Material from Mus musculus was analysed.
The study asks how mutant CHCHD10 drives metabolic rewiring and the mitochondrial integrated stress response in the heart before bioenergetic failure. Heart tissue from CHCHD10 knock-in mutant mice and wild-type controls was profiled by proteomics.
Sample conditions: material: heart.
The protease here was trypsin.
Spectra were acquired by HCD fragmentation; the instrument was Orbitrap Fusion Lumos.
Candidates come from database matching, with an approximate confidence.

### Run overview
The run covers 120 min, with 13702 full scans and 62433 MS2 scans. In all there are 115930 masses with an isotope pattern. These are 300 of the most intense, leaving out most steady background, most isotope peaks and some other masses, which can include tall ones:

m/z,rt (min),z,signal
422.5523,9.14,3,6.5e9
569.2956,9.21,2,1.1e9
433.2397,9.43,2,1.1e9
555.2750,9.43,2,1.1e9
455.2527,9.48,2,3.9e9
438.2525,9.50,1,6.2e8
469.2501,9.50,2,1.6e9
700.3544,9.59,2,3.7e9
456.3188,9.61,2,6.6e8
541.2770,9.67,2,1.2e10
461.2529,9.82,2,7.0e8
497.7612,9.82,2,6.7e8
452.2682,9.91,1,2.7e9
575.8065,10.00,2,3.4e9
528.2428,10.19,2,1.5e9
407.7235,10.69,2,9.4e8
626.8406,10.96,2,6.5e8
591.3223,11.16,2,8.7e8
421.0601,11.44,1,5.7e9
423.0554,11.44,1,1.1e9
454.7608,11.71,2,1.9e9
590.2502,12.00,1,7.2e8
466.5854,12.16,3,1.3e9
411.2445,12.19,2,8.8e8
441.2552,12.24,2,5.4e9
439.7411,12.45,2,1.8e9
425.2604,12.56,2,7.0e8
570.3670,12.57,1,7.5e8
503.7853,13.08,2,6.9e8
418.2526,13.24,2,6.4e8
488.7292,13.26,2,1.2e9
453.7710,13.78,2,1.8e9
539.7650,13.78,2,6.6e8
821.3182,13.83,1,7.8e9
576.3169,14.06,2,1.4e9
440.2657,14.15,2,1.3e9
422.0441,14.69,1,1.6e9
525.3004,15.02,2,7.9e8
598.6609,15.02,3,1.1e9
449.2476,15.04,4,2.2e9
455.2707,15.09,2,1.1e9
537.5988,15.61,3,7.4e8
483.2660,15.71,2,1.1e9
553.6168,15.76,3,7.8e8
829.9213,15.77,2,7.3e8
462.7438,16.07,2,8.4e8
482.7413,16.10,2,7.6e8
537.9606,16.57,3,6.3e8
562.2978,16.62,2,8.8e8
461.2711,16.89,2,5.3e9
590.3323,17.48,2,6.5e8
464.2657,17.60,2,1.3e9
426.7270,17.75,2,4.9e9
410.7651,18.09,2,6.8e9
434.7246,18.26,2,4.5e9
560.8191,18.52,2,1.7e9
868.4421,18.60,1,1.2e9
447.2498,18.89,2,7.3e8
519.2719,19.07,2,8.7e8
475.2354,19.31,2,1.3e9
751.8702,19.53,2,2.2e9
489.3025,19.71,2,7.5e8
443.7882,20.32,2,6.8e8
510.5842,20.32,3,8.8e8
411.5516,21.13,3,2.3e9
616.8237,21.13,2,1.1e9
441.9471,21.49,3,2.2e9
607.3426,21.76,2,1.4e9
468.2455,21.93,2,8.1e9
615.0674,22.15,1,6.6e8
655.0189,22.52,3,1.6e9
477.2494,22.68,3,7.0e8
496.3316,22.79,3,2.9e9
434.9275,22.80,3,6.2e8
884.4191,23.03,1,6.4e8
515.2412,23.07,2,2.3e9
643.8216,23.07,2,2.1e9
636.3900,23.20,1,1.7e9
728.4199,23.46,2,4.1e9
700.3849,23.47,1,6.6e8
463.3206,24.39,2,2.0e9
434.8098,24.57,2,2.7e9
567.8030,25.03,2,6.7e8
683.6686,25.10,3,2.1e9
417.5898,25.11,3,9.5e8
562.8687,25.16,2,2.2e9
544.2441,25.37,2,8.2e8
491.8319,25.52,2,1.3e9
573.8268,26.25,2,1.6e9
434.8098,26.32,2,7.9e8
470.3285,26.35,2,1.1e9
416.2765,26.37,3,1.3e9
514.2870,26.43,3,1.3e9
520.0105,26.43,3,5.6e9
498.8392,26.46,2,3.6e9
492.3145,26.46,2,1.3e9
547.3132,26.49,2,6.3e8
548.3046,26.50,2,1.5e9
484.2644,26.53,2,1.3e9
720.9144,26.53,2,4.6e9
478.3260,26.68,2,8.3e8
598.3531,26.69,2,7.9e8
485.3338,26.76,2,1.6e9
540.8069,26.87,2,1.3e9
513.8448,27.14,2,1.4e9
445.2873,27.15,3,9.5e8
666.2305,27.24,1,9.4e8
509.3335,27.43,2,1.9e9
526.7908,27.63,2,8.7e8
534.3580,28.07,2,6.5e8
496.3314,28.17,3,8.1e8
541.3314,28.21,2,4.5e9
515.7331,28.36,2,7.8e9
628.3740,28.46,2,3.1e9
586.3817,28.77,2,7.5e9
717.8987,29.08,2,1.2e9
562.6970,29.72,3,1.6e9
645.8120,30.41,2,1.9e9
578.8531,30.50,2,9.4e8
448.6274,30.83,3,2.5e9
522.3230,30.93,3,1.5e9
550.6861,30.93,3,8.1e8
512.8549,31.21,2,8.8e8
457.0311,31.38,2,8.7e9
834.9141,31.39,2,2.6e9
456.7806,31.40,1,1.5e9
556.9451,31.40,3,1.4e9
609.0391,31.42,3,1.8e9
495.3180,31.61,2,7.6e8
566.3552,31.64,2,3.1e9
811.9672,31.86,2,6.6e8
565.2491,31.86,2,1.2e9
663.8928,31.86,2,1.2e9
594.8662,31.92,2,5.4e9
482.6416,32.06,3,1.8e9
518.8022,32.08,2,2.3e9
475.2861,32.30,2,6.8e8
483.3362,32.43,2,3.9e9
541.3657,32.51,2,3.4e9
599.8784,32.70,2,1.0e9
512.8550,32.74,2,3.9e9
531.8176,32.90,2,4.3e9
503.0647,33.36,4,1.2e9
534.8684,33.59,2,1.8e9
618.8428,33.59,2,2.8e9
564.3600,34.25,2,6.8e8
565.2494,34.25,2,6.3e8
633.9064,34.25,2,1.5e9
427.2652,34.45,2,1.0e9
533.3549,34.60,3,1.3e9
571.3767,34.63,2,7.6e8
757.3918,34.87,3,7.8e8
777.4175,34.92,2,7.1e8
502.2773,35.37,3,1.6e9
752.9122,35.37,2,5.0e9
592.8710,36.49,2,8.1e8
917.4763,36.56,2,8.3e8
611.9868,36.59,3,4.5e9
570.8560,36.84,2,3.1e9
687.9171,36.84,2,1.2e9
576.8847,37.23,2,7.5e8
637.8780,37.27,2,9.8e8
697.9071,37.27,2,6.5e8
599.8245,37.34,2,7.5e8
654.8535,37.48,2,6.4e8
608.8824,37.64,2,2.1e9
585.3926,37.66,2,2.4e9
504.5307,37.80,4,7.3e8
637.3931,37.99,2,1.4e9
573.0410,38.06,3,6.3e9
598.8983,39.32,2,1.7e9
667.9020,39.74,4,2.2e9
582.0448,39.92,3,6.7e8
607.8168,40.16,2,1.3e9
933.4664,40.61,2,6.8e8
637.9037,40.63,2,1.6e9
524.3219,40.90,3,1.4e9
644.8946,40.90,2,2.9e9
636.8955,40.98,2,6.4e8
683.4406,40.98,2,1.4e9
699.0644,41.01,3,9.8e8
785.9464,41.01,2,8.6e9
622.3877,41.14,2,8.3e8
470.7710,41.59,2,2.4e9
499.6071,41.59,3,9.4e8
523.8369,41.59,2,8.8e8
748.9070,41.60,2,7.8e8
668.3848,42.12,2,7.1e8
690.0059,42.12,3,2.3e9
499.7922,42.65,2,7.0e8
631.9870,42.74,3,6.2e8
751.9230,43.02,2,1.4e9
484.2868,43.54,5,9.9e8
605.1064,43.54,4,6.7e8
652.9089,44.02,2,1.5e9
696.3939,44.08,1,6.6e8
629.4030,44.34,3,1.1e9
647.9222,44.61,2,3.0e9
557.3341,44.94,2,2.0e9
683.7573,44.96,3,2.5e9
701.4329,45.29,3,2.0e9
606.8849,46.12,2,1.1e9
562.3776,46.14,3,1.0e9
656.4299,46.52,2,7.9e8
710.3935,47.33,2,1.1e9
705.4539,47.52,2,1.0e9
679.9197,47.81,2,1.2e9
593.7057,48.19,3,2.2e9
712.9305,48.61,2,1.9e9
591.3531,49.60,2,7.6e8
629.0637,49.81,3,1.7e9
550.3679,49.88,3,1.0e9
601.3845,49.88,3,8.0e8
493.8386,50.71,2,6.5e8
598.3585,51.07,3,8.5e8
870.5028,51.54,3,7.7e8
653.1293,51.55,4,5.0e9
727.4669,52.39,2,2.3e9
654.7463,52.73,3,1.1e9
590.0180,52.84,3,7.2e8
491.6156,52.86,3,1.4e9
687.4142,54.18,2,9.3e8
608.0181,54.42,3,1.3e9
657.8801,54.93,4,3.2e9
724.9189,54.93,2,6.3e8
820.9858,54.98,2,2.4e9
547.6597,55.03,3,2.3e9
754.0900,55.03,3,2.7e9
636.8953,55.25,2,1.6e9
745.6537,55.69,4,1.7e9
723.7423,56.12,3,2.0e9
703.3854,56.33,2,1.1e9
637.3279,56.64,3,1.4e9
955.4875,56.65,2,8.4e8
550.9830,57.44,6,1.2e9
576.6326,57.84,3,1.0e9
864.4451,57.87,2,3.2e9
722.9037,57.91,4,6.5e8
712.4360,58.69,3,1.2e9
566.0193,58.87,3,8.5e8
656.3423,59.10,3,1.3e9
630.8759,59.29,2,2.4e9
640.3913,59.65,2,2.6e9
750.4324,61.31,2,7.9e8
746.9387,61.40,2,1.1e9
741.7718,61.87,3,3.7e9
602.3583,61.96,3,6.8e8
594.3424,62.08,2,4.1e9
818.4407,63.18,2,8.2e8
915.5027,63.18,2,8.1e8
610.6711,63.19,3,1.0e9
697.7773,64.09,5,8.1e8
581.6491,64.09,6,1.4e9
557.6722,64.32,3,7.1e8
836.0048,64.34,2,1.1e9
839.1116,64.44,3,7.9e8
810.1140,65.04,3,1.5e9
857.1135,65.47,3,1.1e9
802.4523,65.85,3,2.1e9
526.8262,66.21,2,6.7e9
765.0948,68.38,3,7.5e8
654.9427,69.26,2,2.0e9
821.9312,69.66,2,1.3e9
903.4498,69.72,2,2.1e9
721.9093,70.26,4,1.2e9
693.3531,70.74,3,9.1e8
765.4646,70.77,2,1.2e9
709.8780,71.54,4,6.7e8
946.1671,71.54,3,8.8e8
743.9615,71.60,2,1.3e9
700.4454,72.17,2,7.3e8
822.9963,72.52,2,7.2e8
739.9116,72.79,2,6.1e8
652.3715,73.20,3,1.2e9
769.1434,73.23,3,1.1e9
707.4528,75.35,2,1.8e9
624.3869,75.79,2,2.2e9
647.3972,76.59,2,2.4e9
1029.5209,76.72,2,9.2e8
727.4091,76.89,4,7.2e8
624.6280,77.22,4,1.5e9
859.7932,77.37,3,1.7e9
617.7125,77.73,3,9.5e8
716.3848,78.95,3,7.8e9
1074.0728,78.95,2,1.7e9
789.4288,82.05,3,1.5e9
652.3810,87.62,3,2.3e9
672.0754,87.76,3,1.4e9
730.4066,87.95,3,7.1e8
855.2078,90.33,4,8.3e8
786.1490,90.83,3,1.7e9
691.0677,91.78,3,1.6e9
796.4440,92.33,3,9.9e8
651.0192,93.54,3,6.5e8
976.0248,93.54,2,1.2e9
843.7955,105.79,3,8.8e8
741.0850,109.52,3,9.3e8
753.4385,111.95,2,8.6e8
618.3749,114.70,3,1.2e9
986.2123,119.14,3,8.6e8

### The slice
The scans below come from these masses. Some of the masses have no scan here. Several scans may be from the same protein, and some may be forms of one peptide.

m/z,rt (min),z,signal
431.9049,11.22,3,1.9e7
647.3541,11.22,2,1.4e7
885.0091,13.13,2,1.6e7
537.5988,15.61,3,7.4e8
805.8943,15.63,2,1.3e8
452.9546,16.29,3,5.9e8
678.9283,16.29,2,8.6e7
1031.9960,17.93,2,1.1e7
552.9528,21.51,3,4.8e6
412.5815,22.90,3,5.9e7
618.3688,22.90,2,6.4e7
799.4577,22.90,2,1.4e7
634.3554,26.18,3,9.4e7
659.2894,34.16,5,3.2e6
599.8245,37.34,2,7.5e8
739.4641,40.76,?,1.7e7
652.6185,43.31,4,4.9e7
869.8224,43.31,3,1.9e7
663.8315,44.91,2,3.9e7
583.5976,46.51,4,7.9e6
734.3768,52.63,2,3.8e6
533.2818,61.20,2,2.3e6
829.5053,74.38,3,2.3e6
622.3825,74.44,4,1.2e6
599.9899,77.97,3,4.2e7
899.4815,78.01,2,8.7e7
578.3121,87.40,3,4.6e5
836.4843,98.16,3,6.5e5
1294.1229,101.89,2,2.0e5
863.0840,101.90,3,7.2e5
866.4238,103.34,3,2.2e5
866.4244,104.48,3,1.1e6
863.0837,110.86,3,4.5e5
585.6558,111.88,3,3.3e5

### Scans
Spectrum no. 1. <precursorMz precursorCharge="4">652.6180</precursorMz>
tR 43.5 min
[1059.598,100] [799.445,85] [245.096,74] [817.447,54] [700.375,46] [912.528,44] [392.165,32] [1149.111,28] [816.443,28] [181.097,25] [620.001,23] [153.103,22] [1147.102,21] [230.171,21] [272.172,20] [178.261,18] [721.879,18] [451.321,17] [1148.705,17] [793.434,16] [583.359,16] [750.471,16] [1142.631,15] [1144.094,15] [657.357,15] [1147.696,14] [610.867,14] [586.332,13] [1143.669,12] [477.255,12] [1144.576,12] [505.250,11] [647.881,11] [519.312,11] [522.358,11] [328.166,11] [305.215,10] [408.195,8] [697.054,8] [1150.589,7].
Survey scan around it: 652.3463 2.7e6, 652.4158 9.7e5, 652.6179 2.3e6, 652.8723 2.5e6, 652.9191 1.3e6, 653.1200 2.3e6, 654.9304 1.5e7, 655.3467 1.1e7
Fragment annotation: 305.215 intact tag, 451.321 y(1), 519.312 b(2), 522.358 y(2), 583.359 b(5)^2, 620.001 b(10)^3, 647.881 b(6)^2, 657.357 y(8)^2, 697.054 y(12)^3, 721.879 y(9)^2, 750.471 y(4), 1147.696 b(5)-H2O, 1148.705 b(5)-H2O iso1
First choice: [TMTpro]-VDK[TMTpro]VDEERYDVEAK[TMTpro] (confidence 90%)
From: Troponin I, cardiac muscle (Tnni3, P48787)

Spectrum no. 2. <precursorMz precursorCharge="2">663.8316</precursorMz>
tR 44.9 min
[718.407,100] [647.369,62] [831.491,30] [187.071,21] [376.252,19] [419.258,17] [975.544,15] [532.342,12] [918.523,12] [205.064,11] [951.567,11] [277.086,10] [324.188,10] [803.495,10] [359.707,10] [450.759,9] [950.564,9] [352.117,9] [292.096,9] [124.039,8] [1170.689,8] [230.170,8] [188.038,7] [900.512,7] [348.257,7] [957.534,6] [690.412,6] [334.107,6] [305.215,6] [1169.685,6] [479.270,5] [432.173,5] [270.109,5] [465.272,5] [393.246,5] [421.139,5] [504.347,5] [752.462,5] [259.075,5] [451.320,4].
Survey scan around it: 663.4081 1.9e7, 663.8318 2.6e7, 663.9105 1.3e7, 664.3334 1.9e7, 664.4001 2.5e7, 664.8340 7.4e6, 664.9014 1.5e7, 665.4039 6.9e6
Fragment annotation: 187.071 y(2)-H2O, 205.064 internal GM[Oxidation], 259.075 internal M[Oxidation]E-H2O, 277.086 internal M[Oxidation]E, 292.096 internal SGM[Oxidation], 305.215 intact tag, 334.107 y(3)-H2O, 352.117 y(3), 419.258 b(1), 421.139 internal SGM[Oxidation]E, 432.173 y(5)-CH4SO, 504.347 a(2), 532.342 b(2), 647.369 b(3), 690.412 a(4), 718.407 b(4), 803.495 a(5), 831.491 b(5), 900.512 b(6)-H2O, 918.523 b(6), 957.534 b(7)-H2O, 975.544 b(7)
First choice: [TMTpro]-NIDALSGM[Oxidation]EG (confidence 99%)
From: Troponin I, cardiac muscle (Tnni3, P48787)

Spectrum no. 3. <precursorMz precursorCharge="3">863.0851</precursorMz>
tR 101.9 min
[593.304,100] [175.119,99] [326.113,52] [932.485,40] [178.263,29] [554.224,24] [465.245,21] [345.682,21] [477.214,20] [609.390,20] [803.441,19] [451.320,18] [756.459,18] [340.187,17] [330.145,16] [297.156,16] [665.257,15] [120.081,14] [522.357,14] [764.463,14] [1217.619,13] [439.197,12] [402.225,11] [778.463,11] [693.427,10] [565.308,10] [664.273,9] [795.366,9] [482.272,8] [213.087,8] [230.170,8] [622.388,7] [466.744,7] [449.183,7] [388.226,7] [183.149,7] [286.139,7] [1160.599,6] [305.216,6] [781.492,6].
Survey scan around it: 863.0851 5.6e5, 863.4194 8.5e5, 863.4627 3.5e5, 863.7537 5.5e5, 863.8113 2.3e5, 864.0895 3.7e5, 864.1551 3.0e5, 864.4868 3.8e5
Fragment annotation: 120.081 imm F, 175.119 y(1), 286.139 internal LDG, 305.216 intact tag, 326.113 y(2), 340.187 internal PLE, 439.197 y(3), 465.245 b(1), 554.224 y(4), 565.308 a(2), 593.304 b(2), 664.273 y(5)-H2O, 665.257 y(5)-NH3, 795.366 y(6), 803.441 b(4), 932.485 b(5), 1160.599 b(7), 1217.619 b(8)
First choice: [TMTpro]-C[Carbamidomethyl]QPLELDGLGFEELQDLC[Trioxidation]R (confidence 90%)
From: Troponin I, cardiac muscle (Tnni3, P48787)

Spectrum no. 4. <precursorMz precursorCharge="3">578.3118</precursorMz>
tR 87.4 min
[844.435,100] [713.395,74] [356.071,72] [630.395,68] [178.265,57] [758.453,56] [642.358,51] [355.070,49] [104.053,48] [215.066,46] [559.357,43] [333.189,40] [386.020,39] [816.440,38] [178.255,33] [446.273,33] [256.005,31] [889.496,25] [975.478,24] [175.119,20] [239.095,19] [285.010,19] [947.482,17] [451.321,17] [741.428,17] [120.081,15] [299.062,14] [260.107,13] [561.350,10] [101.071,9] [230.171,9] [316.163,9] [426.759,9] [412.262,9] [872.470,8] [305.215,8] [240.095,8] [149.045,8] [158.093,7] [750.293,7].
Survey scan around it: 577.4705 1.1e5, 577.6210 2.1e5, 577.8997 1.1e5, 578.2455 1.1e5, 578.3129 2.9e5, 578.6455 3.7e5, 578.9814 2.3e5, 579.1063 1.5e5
Fragment annotation: 101.071 imm Q, 104.053 imm M, 120.081 b(2)-NH3^2, 158.093 y(1)-NH3, 175.119 y(1), 260.107 internal MQ, 316.163 y(3)-NH3, 333.189 y(3), 446.273 y(4), 559.357 y(5), 630.395 y(6), 642.358 b(6), 713.395 b(7), 741.428 y(7)-NH3, 758.453 y(7), 816.440 a(8), 844.435 b(8), 872.470 y(8)-NH3, 889.496 y(8), 947.482 a(9), 975.478 b(9)
First choice: VRISADAMMQALLGTR (confidence 99%)
From: Troponin I, cardiac muscle (Tnni3, P48787)

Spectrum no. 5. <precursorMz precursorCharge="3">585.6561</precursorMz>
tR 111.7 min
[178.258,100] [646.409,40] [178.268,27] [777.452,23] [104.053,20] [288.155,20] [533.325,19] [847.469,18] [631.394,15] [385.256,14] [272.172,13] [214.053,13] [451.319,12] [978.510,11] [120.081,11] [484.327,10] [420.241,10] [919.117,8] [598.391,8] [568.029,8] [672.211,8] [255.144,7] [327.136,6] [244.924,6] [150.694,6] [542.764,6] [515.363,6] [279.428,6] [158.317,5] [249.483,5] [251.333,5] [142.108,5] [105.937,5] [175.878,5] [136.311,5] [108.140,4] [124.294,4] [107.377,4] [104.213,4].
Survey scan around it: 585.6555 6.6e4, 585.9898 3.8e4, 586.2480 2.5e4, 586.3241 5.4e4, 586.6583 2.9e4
Fragment annotation: 104.053 imm M, 120.081 imm F, 255.144 y(2)-NH3, 272.172 y(2), 385.256 y(3), 420.241 b(1), 484.327 y(4), 533.325 b(2), 631.394 y(5), 646.409 b(3), 777.452 b(4), 847.469 y(7), 978.510 y(8)
First choice: [TMTpro]-DLLMMSEFVLPR (confidence 99%)
From: E3 ubiquitin-protein ligase UBR3 (Ubr3, Q5U430)

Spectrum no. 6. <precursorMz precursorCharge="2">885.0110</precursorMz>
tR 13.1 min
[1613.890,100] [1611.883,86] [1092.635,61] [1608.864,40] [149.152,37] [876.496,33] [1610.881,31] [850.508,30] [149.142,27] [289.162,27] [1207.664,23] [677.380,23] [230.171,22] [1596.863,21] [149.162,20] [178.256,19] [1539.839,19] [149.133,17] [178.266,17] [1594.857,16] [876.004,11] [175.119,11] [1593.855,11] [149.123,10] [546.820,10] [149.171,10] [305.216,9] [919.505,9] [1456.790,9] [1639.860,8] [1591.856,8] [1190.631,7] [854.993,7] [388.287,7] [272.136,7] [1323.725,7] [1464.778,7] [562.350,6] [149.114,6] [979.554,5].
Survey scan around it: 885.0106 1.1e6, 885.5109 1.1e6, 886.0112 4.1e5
Fragment annotation: 175.119 y(1), 272.136 y(2)-NH3, 289.162 y(2), 305.216 intact tag, 546.820 y(6)^2, 562.350 b(2), 677.380 b(3), 850.508 y(4), 876.004 prec-H2O^2, 876.496 prec-NH3^2, 919.505 b(5), 979.554 y(5), 1092.635 y(6), 1190.631 y(7)-NH3, 1207.664 y(7)
First choice: K[TMTpro]EDIEK[TMTpro]ENR (confidence 60%); else [TMTpro]-KEDIEK[TMTpro]ENR (confidence 35%)
The site of the modification is ambiguous.
From: Troponin I, cardiac muscle (Tnni3, P48787)

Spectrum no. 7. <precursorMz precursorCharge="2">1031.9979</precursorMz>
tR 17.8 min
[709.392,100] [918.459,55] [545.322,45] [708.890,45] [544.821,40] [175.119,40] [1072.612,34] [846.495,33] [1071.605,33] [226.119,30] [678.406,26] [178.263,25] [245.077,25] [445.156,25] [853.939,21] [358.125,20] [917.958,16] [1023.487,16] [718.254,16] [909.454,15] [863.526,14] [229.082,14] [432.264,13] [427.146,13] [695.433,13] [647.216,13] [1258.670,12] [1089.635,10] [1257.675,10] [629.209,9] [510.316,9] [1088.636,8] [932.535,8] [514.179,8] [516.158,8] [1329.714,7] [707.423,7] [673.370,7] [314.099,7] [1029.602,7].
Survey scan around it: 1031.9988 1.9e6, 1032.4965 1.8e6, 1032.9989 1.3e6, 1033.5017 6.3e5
Fragment annotation: 175.119 y(1), 226.119 internal PQ, 229.082 b(2), 245.077 internal DE, 358.125 b(3), 427.146 b(4)-H2O, 445.156 b(4), 510.316 y(4)-NH3, 514.179 b(5)-H2O, 544.821 y(10)^2, 545.322 y(10)^2 iso1, 629.209 b(6)-H2O, 647.216 b(6), 673.370 y(13)^2, 678.406 y(6)-NH3, 695.433 y(6), 708.890 y(14)^2, 718.254 b(7), 846.495 y(8)-NH3, 863.526 y(8), 917.958 y(18)^2, 1023.487 prec-NH3^2, 1071.605 y(10)-NH3, 1072.612 y(10)-NH3 iso1, 1088.636 y(10), 1089.635 y(10) iso1, 1257.675 y(12)-NH3, 1258.670 y(12)-NH3 iso1
First choice: [Acetyl]-ADESSDAAGEPQPAPAPVRR (confidence 90%)
From: Troponin I, cardiac muscle (Tnni3, P48787)

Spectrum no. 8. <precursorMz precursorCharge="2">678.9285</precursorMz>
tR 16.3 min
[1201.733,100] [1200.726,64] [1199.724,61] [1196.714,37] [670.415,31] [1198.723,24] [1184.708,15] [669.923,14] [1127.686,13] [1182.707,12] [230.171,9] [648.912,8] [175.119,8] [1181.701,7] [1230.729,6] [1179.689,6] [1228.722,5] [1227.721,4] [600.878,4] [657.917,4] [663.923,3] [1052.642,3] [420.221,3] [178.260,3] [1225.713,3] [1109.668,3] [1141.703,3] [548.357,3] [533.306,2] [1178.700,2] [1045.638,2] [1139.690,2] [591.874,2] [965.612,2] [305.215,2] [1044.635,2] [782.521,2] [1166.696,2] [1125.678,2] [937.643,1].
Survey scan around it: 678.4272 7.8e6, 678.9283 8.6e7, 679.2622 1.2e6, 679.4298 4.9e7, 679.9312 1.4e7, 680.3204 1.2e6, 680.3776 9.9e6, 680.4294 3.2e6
Fragment annotation: 175.119 y(1), 305.215 intact tag, 420.221 y(4), 533.306 y(5), 548.357 b(5)^2, 591.874 b(6)^2, 669.923 prec-H2O^2, 670.415 prec-NH3^2, 937.643 b(3), 965.612 y(6)
First choice: [TMTpro]-SK[TMTpro]ISASR (confidence 90%)
From: Troponin I, cardiac muscle (Tnni3, P48787)

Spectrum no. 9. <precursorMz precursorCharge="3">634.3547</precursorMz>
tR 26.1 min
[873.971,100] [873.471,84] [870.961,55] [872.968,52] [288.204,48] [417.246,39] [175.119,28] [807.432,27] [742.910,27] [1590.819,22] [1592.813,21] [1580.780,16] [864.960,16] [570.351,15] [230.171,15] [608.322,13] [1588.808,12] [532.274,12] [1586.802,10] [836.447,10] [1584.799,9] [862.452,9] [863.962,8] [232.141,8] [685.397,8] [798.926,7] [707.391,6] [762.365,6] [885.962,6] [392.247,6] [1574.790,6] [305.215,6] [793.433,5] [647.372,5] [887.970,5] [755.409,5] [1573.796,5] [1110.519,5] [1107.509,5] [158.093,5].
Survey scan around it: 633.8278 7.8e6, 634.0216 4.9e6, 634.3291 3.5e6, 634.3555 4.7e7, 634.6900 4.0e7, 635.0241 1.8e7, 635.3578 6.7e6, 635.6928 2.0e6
Fragment annotation: none
First choice: not identified

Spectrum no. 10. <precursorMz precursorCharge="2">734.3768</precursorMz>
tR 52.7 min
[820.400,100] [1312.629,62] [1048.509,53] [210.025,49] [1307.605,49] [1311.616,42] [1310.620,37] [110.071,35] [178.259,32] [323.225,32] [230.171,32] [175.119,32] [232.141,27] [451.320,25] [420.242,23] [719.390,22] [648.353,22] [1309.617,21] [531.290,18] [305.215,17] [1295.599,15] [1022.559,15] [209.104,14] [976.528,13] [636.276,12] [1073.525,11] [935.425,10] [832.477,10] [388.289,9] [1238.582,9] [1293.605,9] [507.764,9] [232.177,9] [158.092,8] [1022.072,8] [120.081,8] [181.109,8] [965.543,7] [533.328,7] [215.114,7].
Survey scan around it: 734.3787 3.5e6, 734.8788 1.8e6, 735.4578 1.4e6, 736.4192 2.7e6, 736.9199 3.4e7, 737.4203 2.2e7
Fragment annotation: 158.092 y(1)-NH3, 175.119 y(1), 215.114 y(2)-NH3, 232.141 y(2), 305.215 intact tag, 420.242 b(1), 533.328 b(2), 636.276 y(6), 648.353 b(3), 719.390 b(4), 820.400 y(8), 832.477 b(5), 935.425 y(9), 976.528 b(7), 1048.509 y(10)
First choice: [TMTpro]-N[Deamidated]IDALSGMEGR (confidence 99%)
From: Troponin I, cardiac muscle (Tnni3, P48787)

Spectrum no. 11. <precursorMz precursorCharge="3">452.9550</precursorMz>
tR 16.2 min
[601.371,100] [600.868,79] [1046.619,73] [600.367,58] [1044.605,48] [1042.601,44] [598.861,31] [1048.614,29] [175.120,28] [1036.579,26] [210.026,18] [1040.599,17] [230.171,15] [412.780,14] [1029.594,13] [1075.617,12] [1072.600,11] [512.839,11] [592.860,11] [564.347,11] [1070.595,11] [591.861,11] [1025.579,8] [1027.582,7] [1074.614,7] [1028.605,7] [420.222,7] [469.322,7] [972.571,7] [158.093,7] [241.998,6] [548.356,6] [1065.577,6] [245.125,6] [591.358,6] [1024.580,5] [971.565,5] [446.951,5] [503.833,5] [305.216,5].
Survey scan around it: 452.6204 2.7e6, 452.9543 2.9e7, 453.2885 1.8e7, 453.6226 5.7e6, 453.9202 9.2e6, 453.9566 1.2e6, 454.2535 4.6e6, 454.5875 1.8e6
Same neutral mass as scan 8, at another charge and at about the same time. The peaks in common include scan 8's b(5)^2, y(1) and y(4).
Fragment annotation: 158.093 y(1)-NH3, 175.120 y(1), 245.125 y(2)-NH3, 305.216 intact tag, 412.780 b(2)^2, 420.222 y(4), 446.951 prec-H2O^3, 469.322 b(3)^2, 503.833 b(4)-H2O^2, 512.839 b(4)^2, 548.356 b(5)^2
First choice: [TMTpro]-SK[TMTpro]ISASR (confidence 90%)
From: Troponin I, cardiac muscle (Tnni3, P48787)

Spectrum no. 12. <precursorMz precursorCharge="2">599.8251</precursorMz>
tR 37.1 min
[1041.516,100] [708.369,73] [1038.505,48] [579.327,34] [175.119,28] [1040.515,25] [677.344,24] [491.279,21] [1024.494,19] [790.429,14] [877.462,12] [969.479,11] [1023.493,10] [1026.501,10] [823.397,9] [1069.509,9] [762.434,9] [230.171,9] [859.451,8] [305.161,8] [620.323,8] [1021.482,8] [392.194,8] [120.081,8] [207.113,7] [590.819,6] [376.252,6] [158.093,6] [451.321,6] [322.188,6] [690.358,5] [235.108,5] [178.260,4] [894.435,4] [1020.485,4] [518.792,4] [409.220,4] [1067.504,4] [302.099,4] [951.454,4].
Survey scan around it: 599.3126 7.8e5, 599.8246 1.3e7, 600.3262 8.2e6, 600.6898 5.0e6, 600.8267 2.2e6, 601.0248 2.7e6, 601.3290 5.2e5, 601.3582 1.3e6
Fragment annotation: 120.081 imm F, 158.093 y(1)-NH3, 175.119 y(1), 207.113 internal SF-CO, 235.108 internal SF, 302.099 internal DEG, 305.161 y(2)-NH3, 322.188 y(2), 376.252 b(1), 392.194 y(3)-NH3, 409.220 y(3), 491.279 b(2), 579.327 y(5), 590.819 prec-H2O^2, 620.323 b(3), 677.344 b(4), 690.358 y(6)-H2O, 708.369 y(6), 762.434 a(5), 790.429 b(5), 823.397 y(7), 859.451 b(6)-H2O, 877.462 b(6)
First choice: [TMTpro]-ADEGISFR (confidence 99%)
From: Peroxiredoxin-1 (Prdx1, P35700)

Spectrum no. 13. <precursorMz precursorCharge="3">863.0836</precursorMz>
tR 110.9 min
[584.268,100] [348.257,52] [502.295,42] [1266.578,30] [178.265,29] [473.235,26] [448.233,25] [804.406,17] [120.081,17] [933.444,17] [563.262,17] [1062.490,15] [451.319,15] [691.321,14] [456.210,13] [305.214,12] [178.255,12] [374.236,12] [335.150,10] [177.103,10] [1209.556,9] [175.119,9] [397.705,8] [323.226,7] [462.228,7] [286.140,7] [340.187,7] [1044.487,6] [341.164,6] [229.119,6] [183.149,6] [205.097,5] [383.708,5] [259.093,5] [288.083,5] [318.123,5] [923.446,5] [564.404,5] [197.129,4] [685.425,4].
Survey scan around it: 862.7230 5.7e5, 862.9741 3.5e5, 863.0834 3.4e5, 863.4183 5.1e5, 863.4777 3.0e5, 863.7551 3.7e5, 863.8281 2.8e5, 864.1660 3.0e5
Fragment annotation: 120.081 imm F, 175.119 y(1), 177.103 internal GF-CO, 205.097 internal GF, 229.119 internal LD, 259.093 internal EE, 286.140 internal LDG, 305.214 intact tag, 318.123 y(2)-NH3, 335.150 y(2), 340.187 internal PLE, 448.233 y(3), 456.210 b(1), 563.262 y(4), 584.268 b(2), 691.321 y(5), 804.406 y(6), 923.446 b(5), 933.444 y(7), 1044.487 y(8)-H2O, 1062.490 y(8), 1209.556 y(9), 1266.578 y(10)
First choice: [TMTpro]-C[Trioxidation]QPLELDGLGFEELQDLC[Carbamidomethyl]R (confidence 90%)
From: Troponin I, cardiac muscle (Tnni3, P48787)

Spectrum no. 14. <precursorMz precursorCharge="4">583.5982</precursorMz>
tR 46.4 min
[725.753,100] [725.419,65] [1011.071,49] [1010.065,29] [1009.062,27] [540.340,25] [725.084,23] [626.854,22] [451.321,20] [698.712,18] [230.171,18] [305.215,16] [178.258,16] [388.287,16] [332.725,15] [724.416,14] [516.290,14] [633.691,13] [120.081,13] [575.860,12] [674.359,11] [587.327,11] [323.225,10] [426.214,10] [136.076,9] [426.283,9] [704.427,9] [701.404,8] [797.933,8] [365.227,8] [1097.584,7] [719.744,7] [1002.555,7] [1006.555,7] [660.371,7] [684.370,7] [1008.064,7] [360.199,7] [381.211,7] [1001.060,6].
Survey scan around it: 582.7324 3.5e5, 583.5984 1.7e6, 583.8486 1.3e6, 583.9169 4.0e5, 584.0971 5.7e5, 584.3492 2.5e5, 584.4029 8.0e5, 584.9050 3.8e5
Fragment annotation: 305.215 intact tag, 332.725 y(3)^2, 426.283 b(2)^2, 451.321 y(1), 540.340 b(4)^2, 575.860 b(5)^2, 626.854 y(9)^2, 684.370 y(10)^2, 704.427 b(8)^2, 797.933 y(12)^2
First choice: [TMTpro]-K[TMTpro]NIDALSGMEGRK[TMTpro] (confidence 99%)
From: Troponin I, cardiac muscle (Tnni3, P48787)

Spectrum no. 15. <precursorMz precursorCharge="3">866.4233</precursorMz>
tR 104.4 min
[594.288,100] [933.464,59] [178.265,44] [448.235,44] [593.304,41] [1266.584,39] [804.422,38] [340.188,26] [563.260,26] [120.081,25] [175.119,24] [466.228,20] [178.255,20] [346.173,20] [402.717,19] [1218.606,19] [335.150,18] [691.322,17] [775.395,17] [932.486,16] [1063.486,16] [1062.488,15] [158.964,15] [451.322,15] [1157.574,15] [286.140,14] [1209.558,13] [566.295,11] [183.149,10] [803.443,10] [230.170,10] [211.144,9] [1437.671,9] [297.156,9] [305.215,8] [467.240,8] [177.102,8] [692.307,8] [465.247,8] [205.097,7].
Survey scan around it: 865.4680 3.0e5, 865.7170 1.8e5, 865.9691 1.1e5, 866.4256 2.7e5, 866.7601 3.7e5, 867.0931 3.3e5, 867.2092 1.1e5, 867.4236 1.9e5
Relative to scan 13, the neutral mass is about 10.02 Da heavier. The peaks in common include scan 13's y(1), y(2), y(3), y(4), y(5), y(8), y(9) and y(10). Shifted by that mass: scan 13's b(2) to 594.288, b(5) to 933.464.
Fragment annotation: 120.081 imm F, 175.119 y(1), 177.102 internal GF-CO, 183.149 internal PL-CO, 205.097 internal GF, 211.144 internal PL, 286.140 internal LDG, 305.215 intact tag, 335.150 y(2), 340.188 internal Q[Deamidated]PL, 448.235 y(3), 465.247 b(1), 563.260 y(4), 566.295 a(2), 594.288 b(2), 691.322 y(5), 804.422 b(4), 933.464 b(5), 1062.488 y(8), 1063.486 y(8) iso1, 1209.558 y(9), 1218.606 b(8), 1266.584 y(10)
First choice: [TMTpro]-C[Carbamidomethyl]Q[Deamidated]PLELDGLGFEELQDLC[Carbamidomethyl]R (confidence 90%)
From: Troponin I, cardiac muscle (Tnni3, P48787)

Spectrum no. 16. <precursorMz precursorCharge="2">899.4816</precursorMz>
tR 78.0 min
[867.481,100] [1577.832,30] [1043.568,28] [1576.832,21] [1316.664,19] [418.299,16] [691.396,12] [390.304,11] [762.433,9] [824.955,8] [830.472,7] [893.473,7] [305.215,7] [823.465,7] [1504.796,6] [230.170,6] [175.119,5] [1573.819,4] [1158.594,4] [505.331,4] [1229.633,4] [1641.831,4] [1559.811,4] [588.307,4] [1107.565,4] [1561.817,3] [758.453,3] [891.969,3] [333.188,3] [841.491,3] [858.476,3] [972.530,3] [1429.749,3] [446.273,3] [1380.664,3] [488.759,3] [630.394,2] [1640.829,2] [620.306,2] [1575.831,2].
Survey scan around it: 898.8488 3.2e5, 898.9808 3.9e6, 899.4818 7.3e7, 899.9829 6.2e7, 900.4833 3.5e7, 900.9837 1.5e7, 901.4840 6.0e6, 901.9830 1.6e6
Compared with scan 4, the neutral mass is about 65.04 Da heavier. The peaks in common include scan 4's y(1), y(3), y(4), y(6) and y(7).
Fragment annotation: 175.119 y(1), 305.215 intact tag, 333.188 y(3), 390.304 a(1), 418.299 b(1), 446.273 y(4), 505.331 b(2), 630.394 y(6), 691.396 b(4), 758.453 y(7), 762.433 b(5), 841.491 y(8)-CH4SO, 867.481 prec-CH4SO^2, 893.473 b(6), 972.530 y(9)-CH4SO, 1043.568 y(10)-CH4SO, 1107.565 y(10), 1158.594 y(11)-CH4SO, 1229.633 y(12)-CH4SO, 1316.664 y(13)-CH4SO, 1380.664 y(13), 1504.796 b(12)-H2O
First choice: [TMTpro]-ISADAMM[Oxidation]QALLGTR (confidence 95%)
From: Troponin I, cardiac muscle (Tnni3, P48787)

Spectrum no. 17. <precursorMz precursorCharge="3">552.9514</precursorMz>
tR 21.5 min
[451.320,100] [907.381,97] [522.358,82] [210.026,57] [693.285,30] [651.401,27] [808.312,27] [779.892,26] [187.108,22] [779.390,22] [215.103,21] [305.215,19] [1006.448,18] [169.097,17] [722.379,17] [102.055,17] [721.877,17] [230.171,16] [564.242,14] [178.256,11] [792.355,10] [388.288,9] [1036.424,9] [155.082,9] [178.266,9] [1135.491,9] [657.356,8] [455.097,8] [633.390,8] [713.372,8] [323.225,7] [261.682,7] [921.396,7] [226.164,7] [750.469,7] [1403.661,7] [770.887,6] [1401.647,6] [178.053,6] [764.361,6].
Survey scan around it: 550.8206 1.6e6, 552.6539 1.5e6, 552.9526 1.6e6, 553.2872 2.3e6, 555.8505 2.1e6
Compared with scan 1, the neutral mass is about 950.61 Da lighter. Recurring here: scan 1's y(1), y(2), y(4), y(8)^2 and y(9)^2.
Fragment annotation: 102.055 imm E, 187.108 a(2), 215.103 b(2), 226.164 y(1)^2, 261.682 y(2)^2, 305.215 intact tag, 451.320 y(1), 522.358 y(2), 564.242 internal ERYD, 633.390 y(3)-H2O, 651.401 y(3), 657.356 y(8)^2, 721.877 y(9)^2, 722.379 y(9)^2 iso1, 750.469 y(4), 764.361 a(6), 779.390 y(10)^2, 779.892 y(10)^2 iso1, 792.355 b(6), 907.381 b(7), 1006.448 b(8), 1135.491 b(9)
First choice: VDEERYDVEAK[TMTpro] (confidence 99%)
From: Troponin I, cardiac muscle (Tnni3, P48787)

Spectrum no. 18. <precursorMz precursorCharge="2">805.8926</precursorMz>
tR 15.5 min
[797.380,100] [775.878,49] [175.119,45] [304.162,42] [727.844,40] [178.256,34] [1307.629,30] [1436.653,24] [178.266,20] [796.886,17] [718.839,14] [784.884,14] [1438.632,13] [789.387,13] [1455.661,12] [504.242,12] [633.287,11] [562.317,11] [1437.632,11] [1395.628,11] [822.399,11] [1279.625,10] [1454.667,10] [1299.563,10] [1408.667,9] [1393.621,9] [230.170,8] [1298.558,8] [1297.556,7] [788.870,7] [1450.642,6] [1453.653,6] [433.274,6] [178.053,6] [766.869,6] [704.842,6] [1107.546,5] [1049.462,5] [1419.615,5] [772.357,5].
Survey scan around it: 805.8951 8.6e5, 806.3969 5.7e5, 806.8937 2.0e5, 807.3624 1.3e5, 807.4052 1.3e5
Fragment annotation: 175.119 y(1), 304.162 y(2), 433.274 b(1), 504.242 y(4), 562.317 b(2), 633.287 y(5), 718.839 b(9)^2, 772.357 y(6)-NH3, 789.387 y(6), 796.886 prec-H2O^2, 797.380 prec-NH3^2, 822.399 b(4), 1049.462 y(8), 1107.546 b(6), 1279.625 a(8), 1307.629 b(8)
First choice: [TMTpro]-QEMEREAEER (confidence 99%)
From: Troponin I, cardiac muscle (Tnni3, P48787)

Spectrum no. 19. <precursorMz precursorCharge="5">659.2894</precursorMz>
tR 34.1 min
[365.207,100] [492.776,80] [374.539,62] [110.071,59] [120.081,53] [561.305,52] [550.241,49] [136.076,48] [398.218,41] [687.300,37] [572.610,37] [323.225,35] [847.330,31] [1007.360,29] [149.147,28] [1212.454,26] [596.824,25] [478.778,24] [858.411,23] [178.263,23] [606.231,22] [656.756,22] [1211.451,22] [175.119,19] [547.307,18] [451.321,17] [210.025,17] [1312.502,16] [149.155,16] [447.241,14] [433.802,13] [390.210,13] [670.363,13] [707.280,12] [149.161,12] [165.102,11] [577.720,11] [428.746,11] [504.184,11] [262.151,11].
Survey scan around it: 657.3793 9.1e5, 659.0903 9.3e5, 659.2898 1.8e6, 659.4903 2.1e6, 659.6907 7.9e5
Fragment annotation: none
First choice: unassigned

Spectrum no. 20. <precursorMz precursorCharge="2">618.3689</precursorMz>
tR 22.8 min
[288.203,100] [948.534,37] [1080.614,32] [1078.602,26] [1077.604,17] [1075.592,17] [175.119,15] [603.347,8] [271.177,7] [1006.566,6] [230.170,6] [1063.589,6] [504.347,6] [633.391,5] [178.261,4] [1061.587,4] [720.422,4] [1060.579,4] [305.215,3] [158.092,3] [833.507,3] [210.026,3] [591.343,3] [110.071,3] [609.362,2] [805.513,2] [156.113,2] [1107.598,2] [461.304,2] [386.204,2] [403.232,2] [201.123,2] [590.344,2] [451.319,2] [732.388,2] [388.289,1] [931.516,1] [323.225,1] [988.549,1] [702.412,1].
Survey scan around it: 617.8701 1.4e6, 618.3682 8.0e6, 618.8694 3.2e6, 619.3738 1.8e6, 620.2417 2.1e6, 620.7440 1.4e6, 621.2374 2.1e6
Fragment annotation: 158.092 y(1)-NH3, 175.119 y(1), 201.123 internal SL, 271.177 y(2)-NH3, 288.203 y(2), 305.215 intact tag, 386.204 y(3)-NH3, 403.232 y(3), 504.347 b(2), 603.347 y(5), 609.362 prec-H2O^2, 633.391 b(3), 702.412 b(4)-H2O, 720.422 b(4), 732.388 y(6), 805.513 a(5), 833.507 b(5), 948.534 b(6)
First choice: AK[TMTpro]ESLDLR (confidence 99%)
From: Troponin I, cardiac muscle (Tnni3, P48787)

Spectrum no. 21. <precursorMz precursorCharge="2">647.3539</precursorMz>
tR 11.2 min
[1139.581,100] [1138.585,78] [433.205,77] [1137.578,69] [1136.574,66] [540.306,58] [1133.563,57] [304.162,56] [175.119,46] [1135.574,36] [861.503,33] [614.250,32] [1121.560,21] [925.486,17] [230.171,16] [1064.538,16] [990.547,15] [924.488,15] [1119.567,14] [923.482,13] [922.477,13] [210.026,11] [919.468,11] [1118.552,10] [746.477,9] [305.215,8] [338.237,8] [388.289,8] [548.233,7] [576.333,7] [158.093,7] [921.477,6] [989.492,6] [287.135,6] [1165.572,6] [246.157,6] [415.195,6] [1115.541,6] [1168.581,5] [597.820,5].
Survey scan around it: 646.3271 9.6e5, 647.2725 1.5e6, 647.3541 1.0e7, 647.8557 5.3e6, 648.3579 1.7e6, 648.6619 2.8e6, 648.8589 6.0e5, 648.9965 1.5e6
Fragment annotation: 158.093 y(1)-NH3, 175.119 y(1), 287.135 y(2)-NH3, 304.162 y(2), 305.215 intact tag, 415.195 y(3)-H2O, 433.205 y(3), 540.306 y(6)^2, 548.233 y(4), 597.820 y(7)^2, 746.477 b(4), 861.503 b(5), 990.547 b(6)
First choice: VDK[TMTpro]VDEER (confidence 99%)
From: Troponin I, cardiac muscle (Tnni3, P48787)

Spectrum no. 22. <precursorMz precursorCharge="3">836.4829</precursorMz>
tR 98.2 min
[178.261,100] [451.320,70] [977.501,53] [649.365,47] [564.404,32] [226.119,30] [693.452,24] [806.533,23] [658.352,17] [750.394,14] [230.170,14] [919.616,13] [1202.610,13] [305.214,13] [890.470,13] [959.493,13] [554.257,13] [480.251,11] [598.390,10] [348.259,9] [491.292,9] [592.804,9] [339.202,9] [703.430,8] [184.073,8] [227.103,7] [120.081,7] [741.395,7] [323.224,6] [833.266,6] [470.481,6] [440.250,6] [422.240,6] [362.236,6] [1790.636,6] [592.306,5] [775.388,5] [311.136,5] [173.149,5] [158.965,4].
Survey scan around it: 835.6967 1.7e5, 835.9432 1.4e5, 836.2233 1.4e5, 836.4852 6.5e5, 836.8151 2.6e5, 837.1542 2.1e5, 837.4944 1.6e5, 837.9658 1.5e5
Fragment annotation: 226.119 internal PQ, 305.214 intact tag, 339.202 internal PQL, 440.250 internal PQLT, 451.320 y(1), 491.292 b(1), 554.257 internal PGSSPQ, 564.404 y(2), 649.365 b(3), 693.452 y(3), 806.533 y(4), 890.470 b(6), 919.616 y(5), 959.493 b(7)-H2O, 977.501 b(7), 1202.610 b(9)
First choice: [TMTpro]-WSAPGSSPQLTTAILEIK[TMTpro] (confidence 99%)
From: E3 ubiquitin-protein ligase UBR3 (Ubr3, Q5U430)

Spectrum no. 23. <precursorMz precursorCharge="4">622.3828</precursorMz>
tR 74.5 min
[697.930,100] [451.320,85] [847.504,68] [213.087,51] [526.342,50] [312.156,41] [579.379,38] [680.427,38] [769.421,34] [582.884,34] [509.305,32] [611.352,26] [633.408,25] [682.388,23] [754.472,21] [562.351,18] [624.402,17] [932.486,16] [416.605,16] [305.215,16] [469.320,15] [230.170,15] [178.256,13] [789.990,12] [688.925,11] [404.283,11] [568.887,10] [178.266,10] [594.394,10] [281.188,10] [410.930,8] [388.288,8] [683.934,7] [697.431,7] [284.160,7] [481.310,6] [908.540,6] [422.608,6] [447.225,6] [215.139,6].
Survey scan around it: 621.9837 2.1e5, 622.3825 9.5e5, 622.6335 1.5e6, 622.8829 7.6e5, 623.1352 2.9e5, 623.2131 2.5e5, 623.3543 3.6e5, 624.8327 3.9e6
Fragment annotation: 215.139 internal IT, 305.215 intact tag, 404.283 b(1), 451.320 y(1), 469.320 b(3)^2, 526.342 b(4)^2, 562.351 y(2)-NH3, 579.379 y(2), 582.884 b(5)^2, 611.352 y(8)^2, 624.402 b(6)-H2O^2, 633.408 b(6)^2, 680.427 y(3), 688.925 b(7)-H2O^2, 697.930 b(7)^2, 754.472 b(8)^2, 789.990 b(9)^2, 847.504 b(10)^2, 908.540 y(5)
First choice: [TMTpro]-VTK[TMTpro]NITEIADLTQK[TMTpro] (confidence 99%)
From: Troponin I, cardiac muscle (Tnni3, P48787)

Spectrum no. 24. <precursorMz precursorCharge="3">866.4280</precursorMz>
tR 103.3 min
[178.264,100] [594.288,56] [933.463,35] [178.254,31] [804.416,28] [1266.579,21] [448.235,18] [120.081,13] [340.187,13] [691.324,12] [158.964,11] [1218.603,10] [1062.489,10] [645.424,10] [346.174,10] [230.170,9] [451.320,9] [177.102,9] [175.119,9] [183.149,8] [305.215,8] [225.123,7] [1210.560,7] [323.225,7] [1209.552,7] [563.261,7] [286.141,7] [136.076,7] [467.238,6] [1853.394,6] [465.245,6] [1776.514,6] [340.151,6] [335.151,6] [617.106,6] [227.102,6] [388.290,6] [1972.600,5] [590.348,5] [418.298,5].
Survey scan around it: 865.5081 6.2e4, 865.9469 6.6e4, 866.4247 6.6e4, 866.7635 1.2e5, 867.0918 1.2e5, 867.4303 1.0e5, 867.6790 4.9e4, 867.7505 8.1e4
The same precursor as scan 15. Shared peaks include scan 15's y(1), y(2), y(3), y(4), y(5), y(8), y(9) and y(10).
Fragment annotation: 120.081 imm F, 175.119 y(1), 227.102 internal Q[Deamidated]P, 286.141 internal LDG, 305.215 intact tag, 335.151 y(2), 340.187 internal Q[Deamidated]PL, 448.235 y(3), 465.245 b(1), 563.261 y(4), 594.288 b(2), 691.324 y(5), 804.416 b(4), 933.463 b(5), 1062.489 y(8), 1209.552 y(9), 1210.560 y(9) iso1, 1218.603 b(8), 1266.579 y(10)
First choice: [TMTpro]-C[Carbamidomethyl]Q[Deamidated]PLELDGLGFEELQDLC[Carbamidomethyl]R (confidence 99%)
From: Troponin I, cardiac muscle (Tnni3, P48787)

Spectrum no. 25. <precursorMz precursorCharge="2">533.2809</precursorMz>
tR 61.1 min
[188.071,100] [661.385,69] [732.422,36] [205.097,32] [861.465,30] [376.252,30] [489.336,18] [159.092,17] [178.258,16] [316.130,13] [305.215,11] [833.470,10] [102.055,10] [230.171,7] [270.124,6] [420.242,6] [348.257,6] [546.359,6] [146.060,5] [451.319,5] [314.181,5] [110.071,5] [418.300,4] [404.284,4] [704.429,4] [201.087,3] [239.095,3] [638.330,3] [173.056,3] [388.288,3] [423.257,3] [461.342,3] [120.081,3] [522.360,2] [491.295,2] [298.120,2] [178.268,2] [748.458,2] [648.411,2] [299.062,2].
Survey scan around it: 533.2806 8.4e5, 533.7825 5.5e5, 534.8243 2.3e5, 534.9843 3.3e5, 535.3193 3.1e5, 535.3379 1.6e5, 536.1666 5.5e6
Fragment annotation: 102.055 imm E, 159.092 imm W, 173.056 internal GD, 201.087 internal AE, 205.097 y(1), 305.215 intact tag, 316.130 y(2)-H2O, 348.257 a(1), 376.252 b(1), 461.342 a(2), 489.336 b(2), 546.359 b(3), 661.385 b(4), 704.429 a(5), 732.422 b(5), 833.470 a(6), 861.465 b(6)
First choice: [TMTpro]-AIGDAEW (confidence 99%)
From: Transcription initiation factor IIA subunit 1 (Gtf2a1, Q99PM3)

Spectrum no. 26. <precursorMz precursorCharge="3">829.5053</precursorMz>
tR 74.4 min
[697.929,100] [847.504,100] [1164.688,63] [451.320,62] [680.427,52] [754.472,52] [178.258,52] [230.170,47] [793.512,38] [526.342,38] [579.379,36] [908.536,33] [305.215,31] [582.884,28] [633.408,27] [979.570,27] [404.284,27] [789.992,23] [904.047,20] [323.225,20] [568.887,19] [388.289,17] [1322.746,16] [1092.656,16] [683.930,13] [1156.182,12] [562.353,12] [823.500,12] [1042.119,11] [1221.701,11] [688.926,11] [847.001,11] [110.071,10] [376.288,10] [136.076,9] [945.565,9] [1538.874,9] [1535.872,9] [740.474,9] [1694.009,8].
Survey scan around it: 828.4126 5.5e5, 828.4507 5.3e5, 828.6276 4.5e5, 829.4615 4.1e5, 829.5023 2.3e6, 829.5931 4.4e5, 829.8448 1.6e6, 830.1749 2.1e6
Same neutral mass as scan 23, at another charge and at about the same time. Recurring here: scan 23's b(7)^2, b(8)^2, b(9)^2, b(10)^2, y(1), y(2), y(3) and y(5).
Fragment annotation: 305.215 intact tag, 376.288 a(1), 404.284 b(1), 451.320 y(1), 526.342 b(4)^2, 562.353 y(2)-NH3, 579.379 y(2), 582.884 b(5)^2, 633.408 b(6)^2, 680.427 y(3), 688.926 b(7)-H2O^2, 697.929 b(7)^2, 754.472 b(8)^2, 789.992 b(9)^2, 793.512 y(4), 823.500 prec-H2O^3, 847.504 b(10)^2, 904.047 b(11)^2, 908.536 y(5), 945.565 b(12)-H2O^2, 979.570 y(6), 1042.119 y(13)^2, 1092.656 y(7), 1221.701 y(8), 1322.746 y(9), 1694.009 b(10)
First choice: [TMTpro]-VTK[TMTpro]NITEIADLTQK[TMTpro] (confidence 99%)
From: Troponin I, cardiac muscle (Tnni3, P48787)

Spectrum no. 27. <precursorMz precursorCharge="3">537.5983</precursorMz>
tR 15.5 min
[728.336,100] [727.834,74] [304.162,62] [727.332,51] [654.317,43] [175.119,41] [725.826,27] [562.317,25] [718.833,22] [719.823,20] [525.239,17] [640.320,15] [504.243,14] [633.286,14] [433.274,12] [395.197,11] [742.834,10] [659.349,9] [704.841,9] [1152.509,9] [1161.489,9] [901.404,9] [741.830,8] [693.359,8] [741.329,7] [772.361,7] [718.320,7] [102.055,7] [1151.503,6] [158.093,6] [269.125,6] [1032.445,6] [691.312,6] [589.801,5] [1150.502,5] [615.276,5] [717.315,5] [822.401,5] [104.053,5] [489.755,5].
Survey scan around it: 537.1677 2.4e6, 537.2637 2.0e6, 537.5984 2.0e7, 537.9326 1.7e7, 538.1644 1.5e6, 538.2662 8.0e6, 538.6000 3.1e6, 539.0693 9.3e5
Same neutral mass as scan 18, in a different charge state and at about the same time. The peaks in common include that scan's b(1), b(2), b(4), b(9)^2, y(1), y(2), y(4) and y(5).
Fragment annotation: 102.055 imm E, 104.053 imm M, 158.093 y(1)-NH3, 175.119 y(1), 304.162 y(2), 395.197 y(6)^2, 433.274 b(1), 489.755 b(5)^2, 504.243 y(4), 525.239 y(8)^2, 562.317 b(2), 589.801 b(7)^2, 615.276 y(5)-H2O, 633.286 y(5), 654.317 b(8)^2, 693.359 b(3), 718.833 b(9)^2, 772.361 y(6)-NH3, 822.401 b(4), 901.404 y(7)-NH3, 1032.445 y(8)-NH3, 1161.489 y(9)-NH3
First choice: [TMTpro]-QEMEREAEER (confidence 99%)
From: Troponin I, cardiac muscle (Tnni3, P48787)

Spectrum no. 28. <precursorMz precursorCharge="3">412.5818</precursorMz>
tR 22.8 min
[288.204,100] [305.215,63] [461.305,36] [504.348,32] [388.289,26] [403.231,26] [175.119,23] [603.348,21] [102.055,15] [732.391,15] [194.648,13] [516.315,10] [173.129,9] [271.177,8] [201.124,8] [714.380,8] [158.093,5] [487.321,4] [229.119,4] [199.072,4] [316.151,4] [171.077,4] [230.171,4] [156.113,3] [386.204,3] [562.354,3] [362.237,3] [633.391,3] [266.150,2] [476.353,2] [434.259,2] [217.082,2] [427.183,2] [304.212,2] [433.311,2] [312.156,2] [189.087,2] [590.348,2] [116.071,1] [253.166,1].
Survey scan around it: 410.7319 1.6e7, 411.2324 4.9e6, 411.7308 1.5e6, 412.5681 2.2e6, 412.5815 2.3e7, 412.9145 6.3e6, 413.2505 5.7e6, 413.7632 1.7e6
Same neutral mass as scan 20, at another charge and at about the same time. The peaks in common include scan 20's b(2), b(3), y(1), y(2), y(3), y(5) and y(6).
Fragment annotation: 102.055 imm E, 158.093 y(1)-NH3, 173.129 internal SL-CO, 175.119 y(1), 189.087 internal ES-CO, 199.072 internal ES-H2O, 201.124 internal SL, 217.082 internal ES, 229.119 internal LD, 271.177 y(2)-NH3, 288.204 y(2), 305.215 intact tag, 316.151 internal SLD, 386.204 y(3)-NH3, 403.231 y(3), 476.353 a(2), 487.321 b(2)-NH3, 504.348 b(2), 516.315 y(4), 562.354 internal K[TMTpro]E, 603.348 y(5), 633.391 b(3), 714.380 y(6)-H2O, 732.391 y(6)
First choice: AK[TMTpro]ESLDLR (confidence 99%)
From: Troponin I, cardiac muscle (Tnni3, P48787)

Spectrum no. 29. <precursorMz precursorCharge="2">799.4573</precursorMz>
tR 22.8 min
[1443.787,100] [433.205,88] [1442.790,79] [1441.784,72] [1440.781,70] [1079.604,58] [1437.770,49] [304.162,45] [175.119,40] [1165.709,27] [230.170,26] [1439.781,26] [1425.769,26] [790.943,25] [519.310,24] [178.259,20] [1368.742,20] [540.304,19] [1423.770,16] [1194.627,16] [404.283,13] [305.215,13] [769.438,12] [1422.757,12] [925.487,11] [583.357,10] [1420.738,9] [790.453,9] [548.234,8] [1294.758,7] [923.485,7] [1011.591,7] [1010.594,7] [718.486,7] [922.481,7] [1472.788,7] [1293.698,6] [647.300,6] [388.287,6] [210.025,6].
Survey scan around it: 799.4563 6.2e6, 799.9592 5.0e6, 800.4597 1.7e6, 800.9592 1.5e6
Relative to scan 21, the neutral mass is about 304.21 Da heavier. Recurring here: scan 21's y(1), y(2), y(3), y(4) and y(6)^2. Moved by the same mass: that scan's b(5) to 1165.709, b(6) to 1294.758.
Fragment annotation: 175.119 y(1), 304.162 y(2), 305.215 intact tag, 404.283 b(1), 433.205 y(3), 519.310 b(2), 540.304 y(6)^2, 548.234 y(4), 583.357 b(5)^2, 647.300 y(5), 790.453 prec-H2O^2, 790.943 prec-NH3^2, 1079.604 y(6), 1165.709 b(5), 1194.627 y(7), 1294.758 b(6)
First choice: [TMTpro]-VDK[TMTpro]VDEER (confidence 99%)
From: Troponin I, cardiac muscle (Tnni3, P48787)

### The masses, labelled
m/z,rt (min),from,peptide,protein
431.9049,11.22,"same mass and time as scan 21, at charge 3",VDK[TMTpro]VDEER,Tnni3
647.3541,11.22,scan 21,VDK[TMTpro]VDEER,Tnni3
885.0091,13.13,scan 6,K[TMTpro]EDIEK[TMTpro]ENR (site uncertain),Tnni3
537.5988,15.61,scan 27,[TMTpro]-QEMEREAEER,Tnni3
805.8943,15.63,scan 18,[TMTpro]-QEMEREAEER,Tnni3
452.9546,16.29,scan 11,[TMTpro]-SK[TMTpro]ISASR,Tnni3
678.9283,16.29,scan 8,[TMTpro]-SK[TMTpro]ISASR,Tnni3
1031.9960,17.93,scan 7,[Acetyl]-ADESSDAAGEPQPAPAPVRR,Tnni3
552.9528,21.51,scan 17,VDEERYDVEAK[TMTpro],Tnni3
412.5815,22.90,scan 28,AK[TMTpro]ESLDLR,Tnni3
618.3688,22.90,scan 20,AK[TMTpro]ESLDLR,Tnni3
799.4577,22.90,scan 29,[TMTpro]-VDK[TMTpro]VDEER,Tnni3
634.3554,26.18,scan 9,unassigned,-
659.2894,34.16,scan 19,unassigned,-
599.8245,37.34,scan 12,[TMTpro]-ADEGISFR,Prdx1
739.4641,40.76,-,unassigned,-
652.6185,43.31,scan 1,[TMTpro]-VDK[TMTpro]VDEERYDVEAK[TMTpro],Tnni3
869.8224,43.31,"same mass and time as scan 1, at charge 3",[TMTpro]-VDK[TMTpro]VDEERYDVEAK[TMTpro],Tnni3
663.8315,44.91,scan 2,[TMTpro]-NIDALSGM[Oxidation]EG,Tnni3
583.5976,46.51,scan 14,[TMTpro]-K[TMTpro]NIDALSGMEGRK[TMTpro],Tnni3
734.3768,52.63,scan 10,[TMTpro]-N[Deamidated]IDALSGMEGR,Tnni3
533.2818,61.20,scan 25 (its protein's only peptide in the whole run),[TMTpro]-AIGDAEW,Gtf2a1 (rests on one peptide)
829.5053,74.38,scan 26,[TMTpro]-VTK[TMTpro]NITEIADLTQK[TMTpro],Tnni3
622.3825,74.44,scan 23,[TMTpro]-VTK[TMTpro]NITEIADLTQK[TMTpro],Tnni3
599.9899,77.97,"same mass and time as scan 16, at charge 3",[TMTpro]-ISADAMM[Oxidation]QALLGTR,Tnni3
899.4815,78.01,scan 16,[TMTpro]-ISADAMM[Oxidation]QALLGTR,Tnni3
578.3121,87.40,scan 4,VRISADAMMQALLGTR,Tnni3
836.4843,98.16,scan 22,[TMTpro]-WSAPGSSPQLTTAILEIK[TMTpro],Ubr3
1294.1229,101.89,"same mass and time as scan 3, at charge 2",[TMTpro]-C[Carbamidomethyl]QPLELDGLGFEELQDLC[Trioxidation]R,Tnni3
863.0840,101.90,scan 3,[TMTpro]-C[Carbamidomethyl]QPLELDGLGFEELQDLC[Trioxidation]R,Tnni3
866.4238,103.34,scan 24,[TMTpro]-C[Carbamidomethyl]Q[Deamidated]PLELDGLGFEELQDLC[Carbamidomethyl]R,Tnni3
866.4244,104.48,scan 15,[TMTpro]-C[Carbamidomethyl]Q[Deamidated]PLELDGLGFEELQDLC[Carbamidomethyl]R,Tnni3
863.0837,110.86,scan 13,[TMTpro]-C[Trioxidation]QPLELDGLGFEELQDLC[Carbamidomethyl]R,Tnni3
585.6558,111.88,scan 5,[TMTpro]-DLLMMSEFVLPR,Ubr3

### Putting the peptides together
- Scans 1, 2, 3, 4, 6, 7, 8, 10, 11, 13, 14, 15, 16, 17, 18, 20, 21, 23, 24, 26, 27, 28 and 29: 15 peptides of Troponin I, cardiac muscle (Tnni3, P48787). These scans cover residues 2-21, 40-46, 60-69, 81-99, 105-132, 148-171, 179-187 and 194-206 of its 211 residues.
- Scans 5 and 22: 2 peptides of E3 ubiquitin-protein ligase UBR3 (Ubr3, Q5U430). These scans cover residues 201-212 and 1069-1086 of its 1889 residues.